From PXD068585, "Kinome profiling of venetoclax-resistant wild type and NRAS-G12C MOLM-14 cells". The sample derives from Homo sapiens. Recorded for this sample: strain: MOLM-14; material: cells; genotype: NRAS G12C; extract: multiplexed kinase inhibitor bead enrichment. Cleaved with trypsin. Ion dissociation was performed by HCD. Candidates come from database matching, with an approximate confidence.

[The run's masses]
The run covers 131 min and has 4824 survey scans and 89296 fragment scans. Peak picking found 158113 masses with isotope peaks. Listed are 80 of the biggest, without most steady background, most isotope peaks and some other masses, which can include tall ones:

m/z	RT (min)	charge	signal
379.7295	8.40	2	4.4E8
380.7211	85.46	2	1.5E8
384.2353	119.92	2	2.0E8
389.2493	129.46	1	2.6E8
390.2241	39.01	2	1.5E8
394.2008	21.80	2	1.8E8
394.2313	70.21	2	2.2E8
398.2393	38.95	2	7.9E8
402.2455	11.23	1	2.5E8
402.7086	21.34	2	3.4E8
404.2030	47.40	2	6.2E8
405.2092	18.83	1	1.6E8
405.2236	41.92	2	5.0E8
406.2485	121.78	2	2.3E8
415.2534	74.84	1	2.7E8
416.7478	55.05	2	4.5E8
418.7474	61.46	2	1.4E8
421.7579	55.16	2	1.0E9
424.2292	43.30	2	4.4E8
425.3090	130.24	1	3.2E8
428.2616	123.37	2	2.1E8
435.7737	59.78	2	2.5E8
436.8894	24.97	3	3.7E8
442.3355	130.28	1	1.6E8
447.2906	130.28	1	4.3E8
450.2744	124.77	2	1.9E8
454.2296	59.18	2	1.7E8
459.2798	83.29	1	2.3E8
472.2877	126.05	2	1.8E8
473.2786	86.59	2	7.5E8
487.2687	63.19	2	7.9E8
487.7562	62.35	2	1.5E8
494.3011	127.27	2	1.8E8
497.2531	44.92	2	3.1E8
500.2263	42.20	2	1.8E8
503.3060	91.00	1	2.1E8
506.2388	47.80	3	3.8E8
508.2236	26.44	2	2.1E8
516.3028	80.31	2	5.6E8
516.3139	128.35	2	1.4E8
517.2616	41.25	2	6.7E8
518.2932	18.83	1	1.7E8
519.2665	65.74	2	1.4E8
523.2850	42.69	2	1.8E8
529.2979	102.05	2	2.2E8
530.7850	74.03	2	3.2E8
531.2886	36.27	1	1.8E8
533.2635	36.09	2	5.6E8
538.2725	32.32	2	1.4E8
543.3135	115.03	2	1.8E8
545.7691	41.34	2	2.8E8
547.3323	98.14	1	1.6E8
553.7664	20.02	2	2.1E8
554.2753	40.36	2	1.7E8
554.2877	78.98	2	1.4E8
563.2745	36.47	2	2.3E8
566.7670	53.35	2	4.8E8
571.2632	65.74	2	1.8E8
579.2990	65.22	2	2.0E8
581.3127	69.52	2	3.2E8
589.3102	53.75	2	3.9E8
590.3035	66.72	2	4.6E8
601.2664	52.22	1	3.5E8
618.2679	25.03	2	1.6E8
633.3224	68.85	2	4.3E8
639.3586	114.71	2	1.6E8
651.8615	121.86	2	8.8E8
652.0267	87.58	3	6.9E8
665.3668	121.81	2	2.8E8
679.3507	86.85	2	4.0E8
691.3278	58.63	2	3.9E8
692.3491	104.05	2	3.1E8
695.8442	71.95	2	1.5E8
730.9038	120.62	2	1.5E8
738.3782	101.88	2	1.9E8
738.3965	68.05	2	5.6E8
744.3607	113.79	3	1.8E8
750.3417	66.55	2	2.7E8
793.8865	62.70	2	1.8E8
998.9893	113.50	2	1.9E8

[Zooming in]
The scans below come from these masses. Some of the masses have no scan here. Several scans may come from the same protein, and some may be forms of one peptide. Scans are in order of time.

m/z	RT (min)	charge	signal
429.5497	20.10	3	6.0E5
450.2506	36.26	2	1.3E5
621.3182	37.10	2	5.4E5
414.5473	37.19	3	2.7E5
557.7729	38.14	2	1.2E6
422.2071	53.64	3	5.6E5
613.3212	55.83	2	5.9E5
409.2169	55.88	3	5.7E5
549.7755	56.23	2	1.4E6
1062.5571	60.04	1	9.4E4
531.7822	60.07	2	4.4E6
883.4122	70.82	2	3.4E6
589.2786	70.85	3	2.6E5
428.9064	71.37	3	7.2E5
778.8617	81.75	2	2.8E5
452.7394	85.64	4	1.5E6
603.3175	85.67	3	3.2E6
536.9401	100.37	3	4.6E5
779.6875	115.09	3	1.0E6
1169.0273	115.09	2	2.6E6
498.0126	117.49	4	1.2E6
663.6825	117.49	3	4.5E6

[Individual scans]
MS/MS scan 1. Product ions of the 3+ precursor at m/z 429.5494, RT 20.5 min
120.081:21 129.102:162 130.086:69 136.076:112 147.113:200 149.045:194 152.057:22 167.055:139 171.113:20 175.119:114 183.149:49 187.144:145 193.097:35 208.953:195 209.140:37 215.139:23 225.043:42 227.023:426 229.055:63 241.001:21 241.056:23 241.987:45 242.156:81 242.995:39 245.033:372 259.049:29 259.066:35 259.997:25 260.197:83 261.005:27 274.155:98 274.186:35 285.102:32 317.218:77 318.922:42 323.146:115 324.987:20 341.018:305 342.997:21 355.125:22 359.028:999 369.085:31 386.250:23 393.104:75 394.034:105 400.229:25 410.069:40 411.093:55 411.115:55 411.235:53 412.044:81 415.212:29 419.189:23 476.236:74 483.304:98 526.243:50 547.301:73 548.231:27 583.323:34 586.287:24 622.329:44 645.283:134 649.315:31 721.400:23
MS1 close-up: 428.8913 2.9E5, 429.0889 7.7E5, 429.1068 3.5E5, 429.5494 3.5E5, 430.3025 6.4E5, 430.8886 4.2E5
Fragment matches: 175.119 (y1+ +R), 547.301 (y4+ +PM(ox)K), 274.155 (y4++), 285.102 (b2+ +HM(ox)), 526.243 (b4+ +LQ), 386.250 (y3-CH4SO+), 483.304 (y4-CH4SO+), 242.156 (y4-CH4SO++)
Interpretation: HM(ox)LQVDPM(ox)KR
Conf.: 90%
Alternative assignments: none close
Protein: 5'-AMP-activated protein kinase catalytic subunit alpha-1 (PRKAA1, Q13131)

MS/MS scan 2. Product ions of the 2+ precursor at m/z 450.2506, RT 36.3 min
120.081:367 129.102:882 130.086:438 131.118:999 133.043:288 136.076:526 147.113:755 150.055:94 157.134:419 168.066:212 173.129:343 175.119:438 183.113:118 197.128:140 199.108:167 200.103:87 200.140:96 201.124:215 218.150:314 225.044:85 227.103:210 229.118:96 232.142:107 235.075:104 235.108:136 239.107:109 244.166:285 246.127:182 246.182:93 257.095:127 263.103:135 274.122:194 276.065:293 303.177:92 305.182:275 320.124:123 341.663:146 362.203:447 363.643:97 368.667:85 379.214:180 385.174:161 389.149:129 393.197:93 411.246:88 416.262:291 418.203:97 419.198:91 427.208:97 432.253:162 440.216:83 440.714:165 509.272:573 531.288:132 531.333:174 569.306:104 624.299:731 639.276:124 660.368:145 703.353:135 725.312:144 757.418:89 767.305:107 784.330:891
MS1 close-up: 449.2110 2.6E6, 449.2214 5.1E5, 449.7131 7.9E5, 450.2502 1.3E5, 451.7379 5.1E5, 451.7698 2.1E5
Fragment matches: 175.119 (y1+ +R), 232.142 (y2+ +G), 432.253 (y4+ +IS), 531.333 (y5+ +V), 660.368 (y6+ +E), 757.418 (y7+ +P), 379.214 (y7++)
Interpretation: AAPEVISGR
Conf.: 90%
Alternative assignments: none close
Protein: 5'-AMP-activated protein kinase catalytic subunit alpha-1 (PRKAA1, Q13131) (or a close relative)

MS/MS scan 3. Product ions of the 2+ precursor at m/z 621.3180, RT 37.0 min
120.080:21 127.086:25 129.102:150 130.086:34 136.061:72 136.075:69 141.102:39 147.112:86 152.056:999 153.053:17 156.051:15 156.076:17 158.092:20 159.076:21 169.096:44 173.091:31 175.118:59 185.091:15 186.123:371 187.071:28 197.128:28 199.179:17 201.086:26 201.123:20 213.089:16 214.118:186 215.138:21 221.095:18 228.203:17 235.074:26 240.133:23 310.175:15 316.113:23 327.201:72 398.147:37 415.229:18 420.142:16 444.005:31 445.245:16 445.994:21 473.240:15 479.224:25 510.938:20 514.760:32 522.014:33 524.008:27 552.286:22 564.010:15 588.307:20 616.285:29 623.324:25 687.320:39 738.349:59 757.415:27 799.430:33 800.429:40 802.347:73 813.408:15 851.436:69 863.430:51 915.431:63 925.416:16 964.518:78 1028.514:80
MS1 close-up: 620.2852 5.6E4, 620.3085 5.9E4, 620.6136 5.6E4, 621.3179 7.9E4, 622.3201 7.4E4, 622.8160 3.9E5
Fragment matches: 147.112 (y1+ +K), 479.224 (y4+ +M(ox)NA), 616.285 (y5+ +H), 687.320 (y6+ +A), 802.347 (y7+ +D), 915.431 (y8+ +L), 1028.514 (y9+ +L), 514.760 (y9++), 214.118 (b2+ +NV), 327.201 (b3+ +L), 129.102 (y1-H2O+), 130.086 (y1-NH3+), 201.123 (y2-NH3+), 415.229 (y4-CH4SO+), 552.286 (y5-CH4SO+), 623.324 (y6-CH4SO+), 738.349 (y7-CH4SO+), 851.436 (y8-CH4SO+), 964.518 (y9-CH4SO+), 310.175 (b3-NH3+), 186.123 (a2+)
Interpretation: NVLLDAHM(ox)NAK
Conf.: 99%
Alternative assignments: none close
Protein: 5'-AMP-activated protein kinase catalytic subunit alpha-1 (PRKAA1, Q13131) (or a close relative)

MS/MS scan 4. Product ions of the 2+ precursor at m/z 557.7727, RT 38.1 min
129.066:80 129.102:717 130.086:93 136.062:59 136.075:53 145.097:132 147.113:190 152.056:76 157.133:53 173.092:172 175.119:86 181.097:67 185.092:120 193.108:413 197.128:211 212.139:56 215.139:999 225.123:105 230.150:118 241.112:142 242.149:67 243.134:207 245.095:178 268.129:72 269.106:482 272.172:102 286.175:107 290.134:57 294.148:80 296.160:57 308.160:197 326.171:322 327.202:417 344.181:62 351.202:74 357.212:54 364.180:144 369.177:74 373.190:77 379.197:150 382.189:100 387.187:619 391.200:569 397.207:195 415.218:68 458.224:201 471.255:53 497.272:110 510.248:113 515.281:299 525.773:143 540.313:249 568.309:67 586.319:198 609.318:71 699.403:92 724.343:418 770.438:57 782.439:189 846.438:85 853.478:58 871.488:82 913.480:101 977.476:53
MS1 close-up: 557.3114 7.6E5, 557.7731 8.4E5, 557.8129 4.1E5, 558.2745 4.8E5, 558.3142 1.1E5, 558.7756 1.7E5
Fragment matches: 147.113 (y1+ +K), 294.148 (y2+ +M(ox)), 391.200 (y3+ +P), 846.438 (y7+), 977.476 (y8+ +M), 269.106 (b2+ +HM), 382.189 (b3+ +L), 510.248 (b4+ +Q), 609.318 (b5+ +V), 724.343 (b6+ +D), 129.102 (y1-H2O+), 130.086 (y1-NH3+), 230.150 (y2-CH4SO+), 327.202 (y3-CH4SO+), 373.190 (y3-H2O+), 782.439 (y7-CH4SO+), 913.480 (y8-CH4SO+), 364.180 (b3-H2O+), 296.160 (b5-H2O++), 241.112 (a2+), 525.773 (prec-CH4SO++)
Interpretation: HMLQVDPM(ox)K
Conf.: 99%
Alternative assignments: none close
Protein: 5'-AMP-activated protein kinase catalytic subunit alpha-1 (PRKAA1, Q13131)

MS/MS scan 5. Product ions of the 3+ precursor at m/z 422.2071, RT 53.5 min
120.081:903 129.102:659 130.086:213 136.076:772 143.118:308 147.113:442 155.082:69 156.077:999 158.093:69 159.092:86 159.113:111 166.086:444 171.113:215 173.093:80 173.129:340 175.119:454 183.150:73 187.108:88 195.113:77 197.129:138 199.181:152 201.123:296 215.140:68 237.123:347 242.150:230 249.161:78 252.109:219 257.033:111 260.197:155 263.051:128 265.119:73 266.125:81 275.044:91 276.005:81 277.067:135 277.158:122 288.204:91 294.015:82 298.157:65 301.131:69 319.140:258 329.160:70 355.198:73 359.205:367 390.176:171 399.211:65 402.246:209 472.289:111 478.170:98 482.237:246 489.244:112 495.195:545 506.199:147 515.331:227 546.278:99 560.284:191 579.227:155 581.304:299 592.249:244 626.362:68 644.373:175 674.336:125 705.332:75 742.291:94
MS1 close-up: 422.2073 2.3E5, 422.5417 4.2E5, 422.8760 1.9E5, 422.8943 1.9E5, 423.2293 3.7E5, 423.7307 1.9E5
Fragment matches: 156.077 (y1+ +H), 319.140 (y2+ +Y), 390.176 (y3+ +A), 489.244 (y4+ +V), 560.284 (y5+ +A), 252.109 (b2+ +NH), 495.195 (b4+ +QD), 592.249 (b5+ +P), 705.332 (b6+ +L), 301.131 (y2-H2O+), 478.170 (b4-NH3+), 242.150 (int AVA), 136.076 (immonium Y)
Interpretation: NHQDPLAVAYH
Conf.: 99%
Alternative assignments: none close
Protein: 5'-AMP-activated protein kinase catalytic subunit alpha-1 (PRKAA1, Q13131)

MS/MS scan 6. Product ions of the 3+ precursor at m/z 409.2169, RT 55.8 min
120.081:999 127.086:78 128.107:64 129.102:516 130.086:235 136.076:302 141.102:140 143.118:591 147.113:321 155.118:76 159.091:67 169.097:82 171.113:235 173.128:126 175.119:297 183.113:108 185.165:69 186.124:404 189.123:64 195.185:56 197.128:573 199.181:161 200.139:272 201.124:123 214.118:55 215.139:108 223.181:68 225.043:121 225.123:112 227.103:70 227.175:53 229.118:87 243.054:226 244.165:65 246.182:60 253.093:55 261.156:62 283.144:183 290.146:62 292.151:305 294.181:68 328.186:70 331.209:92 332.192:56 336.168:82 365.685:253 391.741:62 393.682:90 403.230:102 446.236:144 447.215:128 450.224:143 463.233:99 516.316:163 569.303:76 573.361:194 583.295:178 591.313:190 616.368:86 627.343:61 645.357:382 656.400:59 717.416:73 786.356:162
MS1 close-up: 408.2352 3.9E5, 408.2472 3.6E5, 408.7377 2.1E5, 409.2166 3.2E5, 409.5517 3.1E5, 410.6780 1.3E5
Compared with scan 3, this peptide measures about 15.99 Da lighter. Shared peaks include scan 3's b2+ and y1+. Shifted by that mass: that scan's y4+ to 463.233, y7+ to 786.356.
Fragment matches: 147.113 (y1+ +K), 332.192 (y3+ +NA), 463.233 (y4+ +M), 336.168 (y6++ +AH), 786.356 (y7+ +D), 393.682 (y7++), 450.224 (y8++ +L), 214.118 (b2+ +NV), 129.102 (y1-H2O+), 130.086 (y1-NH3+), 200.139 (y2-H2O+), 201.124 (y2-NH3+), 186.124 (a2+)
Interpretation: NVLLDAHMNAK
Conf.: 99%
Alternative assignments: none close
Protein: 5'-AMP-activated protein kinase catalytic subunit alpha-1 (PRKAA1, Q13131) (or a close relative)

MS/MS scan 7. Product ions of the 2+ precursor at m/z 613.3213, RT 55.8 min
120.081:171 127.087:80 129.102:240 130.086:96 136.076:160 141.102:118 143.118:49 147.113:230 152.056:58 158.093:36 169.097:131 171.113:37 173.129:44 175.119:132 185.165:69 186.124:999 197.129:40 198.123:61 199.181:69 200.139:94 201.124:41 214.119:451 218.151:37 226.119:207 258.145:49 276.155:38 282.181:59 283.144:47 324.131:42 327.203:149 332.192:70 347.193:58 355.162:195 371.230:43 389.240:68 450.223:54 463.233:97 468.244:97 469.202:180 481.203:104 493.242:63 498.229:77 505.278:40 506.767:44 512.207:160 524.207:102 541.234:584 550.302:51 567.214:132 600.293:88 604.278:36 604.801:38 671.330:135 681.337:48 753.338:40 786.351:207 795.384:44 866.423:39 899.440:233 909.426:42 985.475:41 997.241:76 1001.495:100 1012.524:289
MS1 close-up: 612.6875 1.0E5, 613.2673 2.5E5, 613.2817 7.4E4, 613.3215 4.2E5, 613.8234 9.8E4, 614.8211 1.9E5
Same neutral mass as scan 6, in a different charge state and at about the same time. The peaks in common include that scan's b2+, y1+, y3+, y4+, y7+ and y8++.
Fragment matches: 147.113 (y1+ +K), 218.151 (y2+ +A), 332.192 (y3+ +N), 463.233 (y4+ +M), 600.293 (y5+ +H), 671.330 (y6+ +A), 786.351 (y7+ +D), 899.440 (y8+ +L), 450.223 (y8++), 1012.524 (y9+ +L), 506.767 (y9++), 214.119 (b2+ +NV), 327.203 (b3+ +L), 129.102 (y1-H2O+), 130.086 (y1-NH3+), 200.139 (y2-H2O+), 201.124 (y2-NH3+), 186.124 (a2+), 324.131 (int DAH)
Interpretation: NVLLDAHMNAK
Conf.: 99%
Alternative assignments: none close
Protein: 5'-AMP-activated protein kinase catalytic subunit alpha-1 (PRKAA1, Q13131) (or a close relative)

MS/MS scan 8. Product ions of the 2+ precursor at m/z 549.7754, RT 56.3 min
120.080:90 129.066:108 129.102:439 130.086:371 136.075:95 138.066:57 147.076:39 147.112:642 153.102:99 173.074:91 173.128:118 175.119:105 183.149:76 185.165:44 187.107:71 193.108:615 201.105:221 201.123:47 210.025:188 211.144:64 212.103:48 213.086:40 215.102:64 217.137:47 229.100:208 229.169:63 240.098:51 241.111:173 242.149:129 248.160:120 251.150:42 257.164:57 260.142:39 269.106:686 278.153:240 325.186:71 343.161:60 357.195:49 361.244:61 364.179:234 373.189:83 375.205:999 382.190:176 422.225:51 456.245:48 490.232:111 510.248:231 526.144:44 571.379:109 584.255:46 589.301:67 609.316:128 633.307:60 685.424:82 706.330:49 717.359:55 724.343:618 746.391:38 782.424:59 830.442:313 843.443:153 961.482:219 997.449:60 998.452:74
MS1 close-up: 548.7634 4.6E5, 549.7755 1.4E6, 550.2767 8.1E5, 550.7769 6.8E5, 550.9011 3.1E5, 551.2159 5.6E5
Against scan 4, this peptide measures about 15.99 Da lighter. Shared peaks include that scan's b2+, b3+, b4+, b5+, b6+ and y1+. Shifted by that mass: scan 4's y2+ to 278.153, y3+ to 375.205, y7+ to 830.442, y8+ to 961.482.
Fragment matches: 147.112 (y1+ +K), 278.153 (y2+ +M), 375.205 (y3+ +P), 490.232 (y4+ +D), 589.301 (y5+ +V), 717.359 (y6+ +Q), 830.442 (y7+ +L), 961.482 (y8+ +M), 269.106 (b2+ +HM), 382.190 (b3+ +L), 510.248 (b4+ +Q), 609.316 (b5+ +V), 724.343 (b6+ +D), 129.102 (y1-H2O+), 130.086 (y1-NH3+), 260.142 (y2-H2O+), 357.195 (y3-H2O+), 364.179 (b3-H2O+), 706.330 (b6-H2O+), 241.111 (a2+), 187.107 (int VD-CO), 201.105 (int PM-CO), 213.086 (int DP), 215.102 (int VD), 229.100 (int PM), 242.149 (int LQ), 343.161 (int QVD), 373.189 (int MLQ), 456.245 (int LQVD)
Interpretation: HMLQVDPMK
Conf.: 99%
Alternative assignments: none close
Protein: 5'-AMP-activated protein kinase catalytic subunit alpha-1 (PRKAA1, Q13131)

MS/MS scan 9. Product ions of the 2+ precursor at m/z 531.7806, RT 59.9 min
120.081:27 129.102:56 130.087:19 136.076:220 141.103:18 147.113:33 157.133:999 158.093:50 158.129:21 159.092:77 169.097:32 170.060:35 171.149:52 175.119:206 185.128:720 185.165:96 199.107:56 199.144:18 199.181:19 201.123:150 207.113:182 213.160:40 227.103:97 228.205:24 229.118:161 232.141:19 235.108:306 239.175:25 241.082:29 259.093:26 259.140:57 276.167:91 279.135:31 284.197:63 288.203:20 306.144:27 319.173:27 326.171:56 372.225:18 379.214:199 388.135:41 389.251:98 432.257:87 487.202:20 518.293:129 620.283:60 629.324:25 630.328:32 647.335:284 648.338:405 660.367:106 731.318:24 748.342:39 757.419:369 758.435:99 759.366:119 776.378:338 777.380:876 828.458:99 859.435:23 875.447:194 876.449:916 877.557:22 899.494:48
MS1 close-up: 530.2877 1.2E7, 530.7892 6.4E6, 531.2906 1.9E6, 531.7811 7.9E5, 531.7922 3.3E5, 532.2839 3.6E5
Against scan 2, this peptide measures about 163.06 Da heavier. Shared peaks include that scan's y1+, y2+, y4+, y6+, y7+ and y7++.
Fragment matches: 175.119 (y1+ +R), 232.141 (y2+ +G), 319.173 (y3+ +S), 432.257 (y4+ +I), 660.367 (y6+ +EV), 757.419 (y7+ +P), 379.214 (y7++), 828.458 (y8+ +A), 899.494 (y9+ +A), 235.108 (b2+ +YA), 306.144 (b3+ +A), 158.093 (y1-NH3+), 207.113 (a2+), 326.171 (int PEV), 136.076 (immonium Y)
Interpretation: YAAPEVISGR
Conf.: 99%
Alternative assignments: none close
Protein: 5'-AMP-activated protein kinase catalytic subunit alpha-1 (PRKAA1, Q13131) (or a close relative)

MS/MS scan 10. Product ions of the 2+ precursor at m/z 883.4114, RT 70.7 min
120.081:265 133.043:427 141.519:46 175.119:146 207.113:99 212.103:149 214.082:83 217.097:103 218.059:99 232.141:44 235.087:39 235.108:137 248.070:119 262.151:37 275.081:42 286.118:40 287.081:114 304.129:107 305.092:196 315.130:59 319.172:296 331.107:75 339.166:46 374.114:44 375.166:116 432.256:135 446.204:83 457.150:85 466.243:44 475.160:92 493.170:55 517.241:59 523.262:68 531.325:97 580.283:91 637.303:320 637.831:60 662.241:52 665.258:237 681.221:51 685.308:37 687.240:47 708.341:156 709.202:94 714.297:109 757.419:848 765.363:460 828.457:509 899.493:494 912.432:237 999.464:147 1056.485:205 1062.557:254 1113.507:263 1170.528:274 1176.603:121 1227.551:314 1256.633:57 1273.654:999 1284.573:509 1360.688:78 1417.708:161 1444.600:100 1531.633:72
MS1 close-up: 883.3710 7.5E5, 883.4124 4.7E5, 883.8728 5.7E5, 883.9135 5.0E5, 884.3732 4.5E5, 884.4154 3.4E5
Against scan 9, the neutral mass is about 703.26 Da heavier. Recurring here: scan 9's y1+, y2+, y3+, y4+, y7+, y8+ and y9+.
Fragment matches: 175.119 (y1+ +R), 232.141 (y2+ +G), 319.172 (y3+ +S), 432.256 (y4+ +I), 531.325 (y5+ +V), 757.419 (y7+ +PE), 828.457 (y8+ +A), 899.493 (y9+ +A), 1062.557 (y10+ +Y), 1176.603 (y11+ +N), 1273.654 (y12+ +P), 1360.688 (y13+ +S), 1417.708 (y14+ +G), 493.170 (b5+), 1256.633 (y12-NH3+), 331.107 (b3-H2O+), 475.160 (b5-H2O+), 687.240 (b7-NH3+), 212.103 (int PN), 218.059 (int C(cam)G), 248.070 (int SC(cam)), 287.081 (int SC(cam)G-H2O), 305.092 (int SC(cam)G), 375.166 (int PNY), 446.204 (int PNYA), 517.241 (int PNYAA), 133.043 (immonium C(cam))
Interpretation: TSC(cam)GSPNYAAPEVISGR
Conf.: 99%
Alternative assignments: none close
Protein: 5'-AMP-activated protein kinase catalytic subunit alpha-1 (PRKAA1, Q13131) (or a close relative)
Probably mixed in: FSSC(cam)GGGGGSFGAGGGFGSR [z=2] - 235.108 (b2+), 262.151 (y2+), 466.243 (y4+), 523.262 (y5+), 580.283 (y6+), 637.303 (y7+), 708.341 (y8+), 765.363 (y9+), 912.432 (y10+), 999.464 (y11+), 1056.485 (y12+), 1113.507 (y13+), 1170.528 (y14+), 1227.551 (y15+), 1284.573 (y16+), 1444.600 (y17+), 1531.633 (y18+)

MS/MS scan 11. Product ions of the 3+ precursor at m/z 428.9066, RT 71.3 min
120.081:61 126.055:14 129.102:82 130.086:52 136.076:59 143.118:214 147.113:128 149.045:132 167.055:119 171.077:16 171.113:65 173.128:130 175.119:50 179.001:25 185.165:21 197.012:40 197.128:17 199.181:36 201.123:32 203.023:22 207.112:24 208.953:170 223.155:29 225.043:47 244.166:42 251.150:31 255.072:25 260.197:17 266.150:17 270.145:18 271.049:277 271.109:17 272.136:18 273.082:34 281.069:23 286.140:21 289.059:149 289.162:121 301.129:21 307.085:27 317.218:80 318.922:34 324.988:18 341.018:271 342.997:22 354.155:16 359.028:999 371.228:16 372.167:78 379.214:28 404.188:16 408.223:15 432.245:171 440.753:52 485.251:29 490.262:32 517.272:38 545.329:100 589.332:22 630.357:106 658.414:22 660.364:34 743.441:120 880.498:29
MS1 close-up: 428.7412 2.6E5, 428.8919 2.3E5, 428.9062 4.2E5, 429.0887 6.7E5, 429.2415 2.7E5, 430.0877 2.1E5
Fragment matches: 175.119 (y1+ +R), 289.162 (y2+ +N), 404.188 (y3+ +D), 517.272 (y4+ +I), 630.357 (y5+ +I), 743.441 (y6+ +L), 880.498 (y7+ +H), 440.753 (y7++), 171.113 (b2+ +AV), 272.136 (y2-NH3+), 432.245 (y7-NH3++), 143.118 (a2+), 372.167 (int AYH), 485.251 (int AYHL), 136.076 (immonium Y)
Interpretation: AVAYHLIIDNR
Conf.: 99%
Alternative assignments: none close
Protein: 5'-AMP-activated protein kinase catalytic subunit alpha-1 (PRKAA1, Q13131) (or a close relative)

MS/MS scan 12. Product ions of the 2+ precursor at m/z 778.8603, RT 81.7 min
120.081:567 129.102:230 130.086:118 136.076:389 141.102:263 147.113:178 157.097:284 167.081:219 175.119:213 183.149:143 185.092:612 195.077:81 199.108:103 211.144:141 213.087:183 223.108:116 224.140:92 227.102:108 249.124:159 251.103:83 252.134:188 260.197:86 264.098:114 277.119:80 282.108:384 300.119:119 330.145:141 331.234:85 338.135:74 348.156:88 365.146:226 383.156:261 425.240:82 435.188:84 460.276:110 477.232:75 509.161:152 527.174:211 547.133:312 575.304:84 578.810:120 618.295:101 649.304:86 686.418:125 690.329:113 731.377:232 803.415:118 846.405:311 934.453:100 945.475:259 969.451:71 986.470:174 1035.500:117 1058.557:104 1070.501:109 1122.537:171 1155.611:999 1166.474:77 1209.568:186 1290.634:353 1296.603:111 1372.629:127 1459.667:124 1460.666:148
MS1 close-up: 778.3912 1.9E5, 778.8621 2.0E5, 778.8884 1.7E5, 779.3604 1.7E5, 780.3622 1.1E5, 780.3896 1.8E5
Fragment matches: 147.113 (y1+ +K), 260.197 (y2+ +L), 331.234 (y3+ +A), 460.276 (y4+ +E), 575.304 (y5+ +D), 690.329 (y6+ +D), 803.415 (y7+ +I), 934.453 (y8+ +M), 1035.500 (y9+ +T), 1122.537 (y10+ +S), 1209.568 (y11+ +S), 1372.629 (y12+ +Y), 1459.667 (y13+ +S), 185.092 (b2+ +PS), 348.156 (b3+ +Y), 435.188 (b4+ +S), 129.102 (y1-H2O+), 130.086 (y1-NH3+), 167.081 (b2-H2O+), 330.145 (b3-H2O+), 157.097 (a2+), 338.135 (int SYS), 136.076 (immonium Y), 1460.666 (y13+ 13C)
Interpretation: PSYSSTMIDDEALK
Conf.: 99%
Alternative assignments: none close
Protein: 5'-AMP-activated protein kinase catalytic subunit alpha-1 (PRKAA1, Q13131)

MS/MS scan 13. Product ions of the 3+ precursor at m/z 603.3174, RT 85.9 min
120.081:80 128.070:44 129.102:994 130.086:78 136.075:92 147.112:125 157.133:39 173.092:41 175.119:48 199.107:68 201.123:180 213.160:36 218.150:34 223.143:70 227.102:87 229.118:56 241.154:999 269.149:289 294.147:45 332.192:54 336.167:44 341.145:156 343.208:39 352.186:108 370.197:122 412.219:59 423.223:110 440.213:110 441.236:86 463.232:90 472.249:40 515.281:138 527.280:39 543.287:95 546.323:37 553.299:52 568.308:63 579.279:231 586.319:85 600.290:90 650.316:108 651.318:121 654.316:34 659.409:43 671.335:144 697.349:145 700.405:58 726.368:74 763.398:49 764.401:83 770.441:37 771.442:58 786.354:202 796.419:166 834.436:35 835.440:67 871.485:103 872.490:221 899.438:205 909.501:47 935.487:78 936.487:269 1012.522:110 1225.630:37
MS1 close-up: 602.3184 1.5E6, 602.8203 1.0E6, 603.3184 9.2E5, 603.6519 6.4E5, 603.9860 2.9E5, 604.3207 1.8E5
Relative to scan 6, this peptide measures about 582.30 Da heavier. Recurring here: that scan's y1+, y3+, y4+, y6++ and y7+. Shifted by that mass: scan 6's b2+ to 796.419 (b7+ here).
Fragment matches: 147.112 (y1+ +K), 218.150 (y2+ +A), 332.192 (y3+ +N), 463.232 (y4+ +M), 600.290 (y5+ +H), 336.167 (y6++ +A), 786.354 (y7+ +D), 899.438 (y8+ +L), 1012.522 (y9+ +L), 1225.630 (y11+ +NV), 726.368 (y13++ +PE), 527.280 (y14+++ +K), 229.118 (b2+ +DL), 697.349 (b6+), 796.419 (b7+ +V), 909.501 (b8+ +L), 129.102 (y1-H2O+), 130.086 (y1-NH3+), 201.123 (a2+), 341.145 (int PEN), 440.213 (int PENV), 553.299 (int PENVL)
Interpretation: DLKPENVLLDAHMNAK
Conf.: 99%
Alternative assignments: none close
Protein: 5'-AMP-activated protein kinase catalytic subunit alpha-1 (PRKAA1, Q13131) (or a close relative)

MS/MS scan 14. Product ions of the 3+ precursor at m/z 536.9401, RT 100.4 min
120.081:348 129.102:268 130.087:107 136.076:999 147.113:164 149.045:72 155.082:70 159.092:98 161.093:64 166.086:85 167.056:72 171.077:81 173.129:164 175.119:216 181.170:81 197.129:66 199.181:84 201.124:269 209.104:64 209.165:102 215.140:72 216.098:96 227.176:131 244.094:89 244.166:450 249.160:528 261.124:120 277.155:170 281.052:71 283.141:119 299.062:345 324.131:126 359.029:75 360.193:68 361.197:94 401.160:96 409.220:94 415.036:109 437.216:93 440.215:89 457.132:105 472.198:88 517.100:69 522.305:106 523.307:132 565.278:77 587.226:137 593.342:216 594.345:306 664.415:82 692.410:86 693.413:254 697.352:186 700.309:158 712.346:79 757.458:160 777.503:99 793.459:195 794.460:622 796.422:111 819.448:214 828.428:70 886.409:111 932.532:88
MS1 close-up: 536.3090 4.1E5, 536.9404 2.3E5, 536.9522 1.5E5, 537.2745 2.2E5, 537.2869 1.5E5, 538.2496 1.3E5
Compared with scan 13, this peptide measures about 199.13 Da lighter. Recurring here: that scan's b6+ and b7+. Moved by the same mass: that scan's y5+ to 401.160 (y3+ here), y7+ to 587.226 (y5+ here), y8+ to 700.309 (y6+ here).
Fragment matches: 401.160 (y3+ +HMN), 472.198 (y4+ +A), 587.226 (y5+ +D), 700.309 (y6+ +L), 697.352 (b6+), 796.422 (b7+ +V), 201.124 (a2+)
Interpretation: DLKPENVLLDAHMN
Conf.: 90%
Alternative assignments: none close
Protein: 5'-AMP-activated protein kinase catalytic subunit alpha-1 (PRKAA1, Q13131) (or a close relative)

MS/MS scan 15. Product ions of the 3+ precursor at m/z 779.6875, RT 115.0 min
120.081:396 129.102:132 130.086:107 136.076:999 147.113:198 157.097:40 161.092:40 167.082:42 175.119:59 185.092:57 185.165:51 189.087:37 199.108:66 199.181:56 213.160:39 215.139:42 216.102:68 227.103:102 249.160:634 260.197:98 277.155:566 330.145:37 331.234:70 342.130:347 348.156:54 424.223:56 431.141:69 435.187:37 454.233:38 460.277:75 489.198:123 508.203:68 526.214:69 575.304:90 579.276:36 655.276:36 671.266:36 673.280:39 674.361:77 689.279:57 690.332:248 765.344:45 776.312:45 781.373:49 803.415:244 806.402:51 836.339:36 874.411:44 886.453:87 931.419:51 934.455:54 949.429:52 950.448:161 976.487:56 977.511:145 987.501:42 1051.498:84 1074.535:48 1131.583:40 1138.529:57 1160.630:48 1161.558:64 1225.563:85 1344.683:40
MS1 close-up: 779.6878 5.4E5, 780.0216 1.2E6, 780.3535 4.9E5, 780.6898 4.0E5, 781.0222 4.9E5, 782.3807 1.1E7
Compared with scan 12, the neutral mass is about 780.33 Da heavier. The peaks in common include scan 12's y1+, y2+, y3+, y4+, y5+, y6+ and y7+.
Fragment matches: 147.113 (y1+ +K), 260.197 (y2+ +L), 331.234 (y3+ +A), 460.277 (y4+ +E), 575.304 (y5+ +D), 690.332 (y6+ +D), 803.415 (y7+ +I), 950.448 (y8+ +M(ox)), 1051.498 (y9+ +T), 1138.529 (y10+ +S), 1225.563 (y11+ +S), 277.155 (b2+ +YL), 424.223 (b3+ +F), 765.344 (b6+ +PED), 949.429 (b8+ +PS), 129.102 (y1-H2O+), 130.086 (y1-NH3+), 886.453 (y8-CH4SO+), 987.501 (y9-CH4SO+), 1074.535 (y10-CH4SO+), 1161.558 (y11-CH4SO+), 931.419 (b8-H2O+), 249.160 (a2+), 157.097 (int PS-CO), 161.092 (int ST-CO), 167.082 (int PS-H2O), 185.092 (int PS), 189.087 (int ST), 199.108 (int PE-CO), 227.103 (int PE), 330.145 (int PSY-H2O), 342.130 (int PED), 348.156 (int PSY), 431.141 (int DDEA), 435.187 (int PSYS), 489.198 (int FPED), 526.214 (int PEDPS), 689.279 (int PEDPSY), 120.081 (immonium F), 136.076 (immonium Y)
Interpretation: YLFPEDPSYSSTM(ox)IDDEALK
Conf.: 99%
Alternative assignments: none close
Protein: 5'-AMP-activated protein kinase catalytic subunit alpha-1 (PRKAA1, Q13131)

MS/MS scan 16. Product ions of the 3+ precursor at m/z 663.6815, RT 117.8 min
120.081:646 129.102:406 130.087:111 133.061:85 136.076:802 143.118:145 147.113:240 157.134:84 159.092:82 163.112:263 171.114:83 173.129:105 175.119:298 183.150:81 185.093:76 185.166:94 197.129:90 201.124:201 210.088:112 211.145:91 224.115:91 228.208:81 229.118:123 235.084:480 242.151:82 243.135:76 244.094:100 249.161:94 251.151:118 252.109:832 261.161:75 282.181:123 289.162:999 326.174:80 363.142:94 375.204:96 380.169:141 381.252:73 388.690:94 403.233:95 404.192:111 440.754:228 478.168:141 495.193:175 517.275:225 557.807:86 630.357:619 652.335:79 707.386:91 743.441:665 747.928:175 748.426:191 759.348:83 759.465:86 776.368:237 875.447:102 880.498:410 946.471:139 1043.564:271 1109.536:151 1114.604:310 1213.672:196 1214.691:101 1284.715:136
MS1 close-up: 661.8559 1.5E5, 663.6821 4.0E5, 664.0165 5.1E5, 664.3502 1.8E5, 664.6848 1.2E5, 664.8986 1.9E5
Compared with scan 11, this peptide measures about 704.32 Da heavier. Shared peaks include scan 11's y1+, y2+, y3+, y4+, y5+, y6+, y7+ and y7++. Shifted by that mass: that scan's b2+ to 875.447 (b8+ here).
Fragment matches: 175.119 (y1+ +R), 289.162 (y2+ +N), 404.192 (y3+ +D), 517.275 (y4+ +I), 630.357 (y5+ +I), 743.441 (y6+ +L), 880.498 (y7+ +H), 440.754 (y7++), 1043.564 (y8+ +Y), 1114.604 (y9+ +A), 557.807 (y9++), 1213.672 (y10+ +V), 1284.715 (y11+ +A), 747.928 (y13++ +PL), 252.109 (b2+ +NH), 380.169 (b3+ +Q), 495.193 (b4+ +D), 776.368 (b7+ +PLA), 388.690 (b7++), 875.447 (b8+ +V), 946.471 (b9+ +A), 1109.536 (b10+ +Y), 235.084 (b2-NH3+), 363.142 (b3-NH3+), 478.168 (b4-NH3+), 759.348 (b7-NH3+), 224.115 (a2+), 143.118 (int AV-CO), 171.114 (int AV), 183.150 (int PL-CO), 201.124 (int ID-CO), 211.145 (int PL), 229.118 (int ID), 242.151 (int AVA), 244.094 (int QD), 251.151 (int HL), 282.181 (int PLA), 326.174 (int DPL), 381.252 (int PLAV), 136.076 (immonium Y), 748.426 (y13++ 13C)
Interpretation: NHQDPLAVAYHLIIDNR
Conf.: 99%
Alternative assignments: none close
Protein: 5'-AMP-activated protein kinase catalytic subunit alpha-1 (PRKAA1, Q13131)

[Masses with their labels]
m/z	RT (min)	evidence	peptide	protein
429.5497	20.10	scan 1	HM(ox)LQVDPM(ox)KR	PRKAA1
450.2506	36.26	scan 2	AAPEVISGR	PRKAA1 (or a close relative)
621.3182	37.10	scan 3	NVLLDAHM(ox)NAK	PRKAA1 (or a close relative)
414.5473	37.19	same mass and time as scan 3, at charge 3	NVLLDAHM(ox)NAK	PRKAA1 (or a close relative)
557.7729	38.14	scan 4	HMLQVDPM(ox)K	PRKAA1
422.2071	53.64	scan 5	NHQDPLAVAYH	PRKAA1
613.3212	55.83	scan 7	NVLLDAHMNAK	PRKAA1 (or a close relative)
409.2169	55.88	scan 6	NVLLDAHMNAK	PRKAA1 (or a close relative)
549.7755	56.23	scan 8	HMLQVDPMK	PRKAA1
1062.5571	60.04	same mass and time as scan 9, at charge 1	YAAPEVISGR	PRKAA1 (or a close relative)
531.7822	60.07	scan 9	YAAPEVISGR	PRKAA1 (or a close relative)
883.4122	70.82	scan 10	TSC(cam)GSPNYAAPEVISGR	PRKAA1 (or a close relative)
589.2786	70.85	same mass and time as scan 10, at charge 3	TSC(cam)GSPNYAAPEVISGR	PRKAA1 (or a close relative)
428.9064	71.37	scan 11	AVAYHLIIDNR	PRKAA1 (or a close relative)
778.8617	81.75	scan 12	PSYSSTMIDDEALK	PRKAA1
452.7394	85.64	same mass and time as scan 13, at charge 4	DLKPENVLLDAHMNAK	PRKAA1 (or a close relative)
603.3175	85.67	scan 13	DLKPENVLLDAHMNAK	PRKAA1 (or a close relative)
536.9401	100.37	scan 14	DLKPENVLLDAHMN	PRKAA1 (or a close relative)
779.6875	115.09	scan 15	YLFPEDPSYSSTM(ox)IDDEALK	PRKAA1
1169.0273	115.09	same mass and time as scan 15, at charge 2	YLFPEDPSYSSTM(ox)IDDEALK	PRKAA1
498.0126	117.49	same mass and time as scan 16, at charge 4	NHQDPLAVAYHLIIDNR	PRKAA1
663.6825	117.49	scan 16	NHQDPLAVAYHLIIDNR	PRKAA1

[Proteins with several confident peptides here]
- Scans 1, 2, 3, 4, 5, 6, 7, 8, 9, 10, 11, 12, 13, 14, 15 and 16: 13 peptides of 5'-AMP-activated protein kinase catalytic subunit alpha-1 (PRKAA1, Q13131). These scans cover residues 150-165, 183-199, 258-267, 286-305 and 326-342 of its 559 residues. 7 of the peptides could also come from a close relative.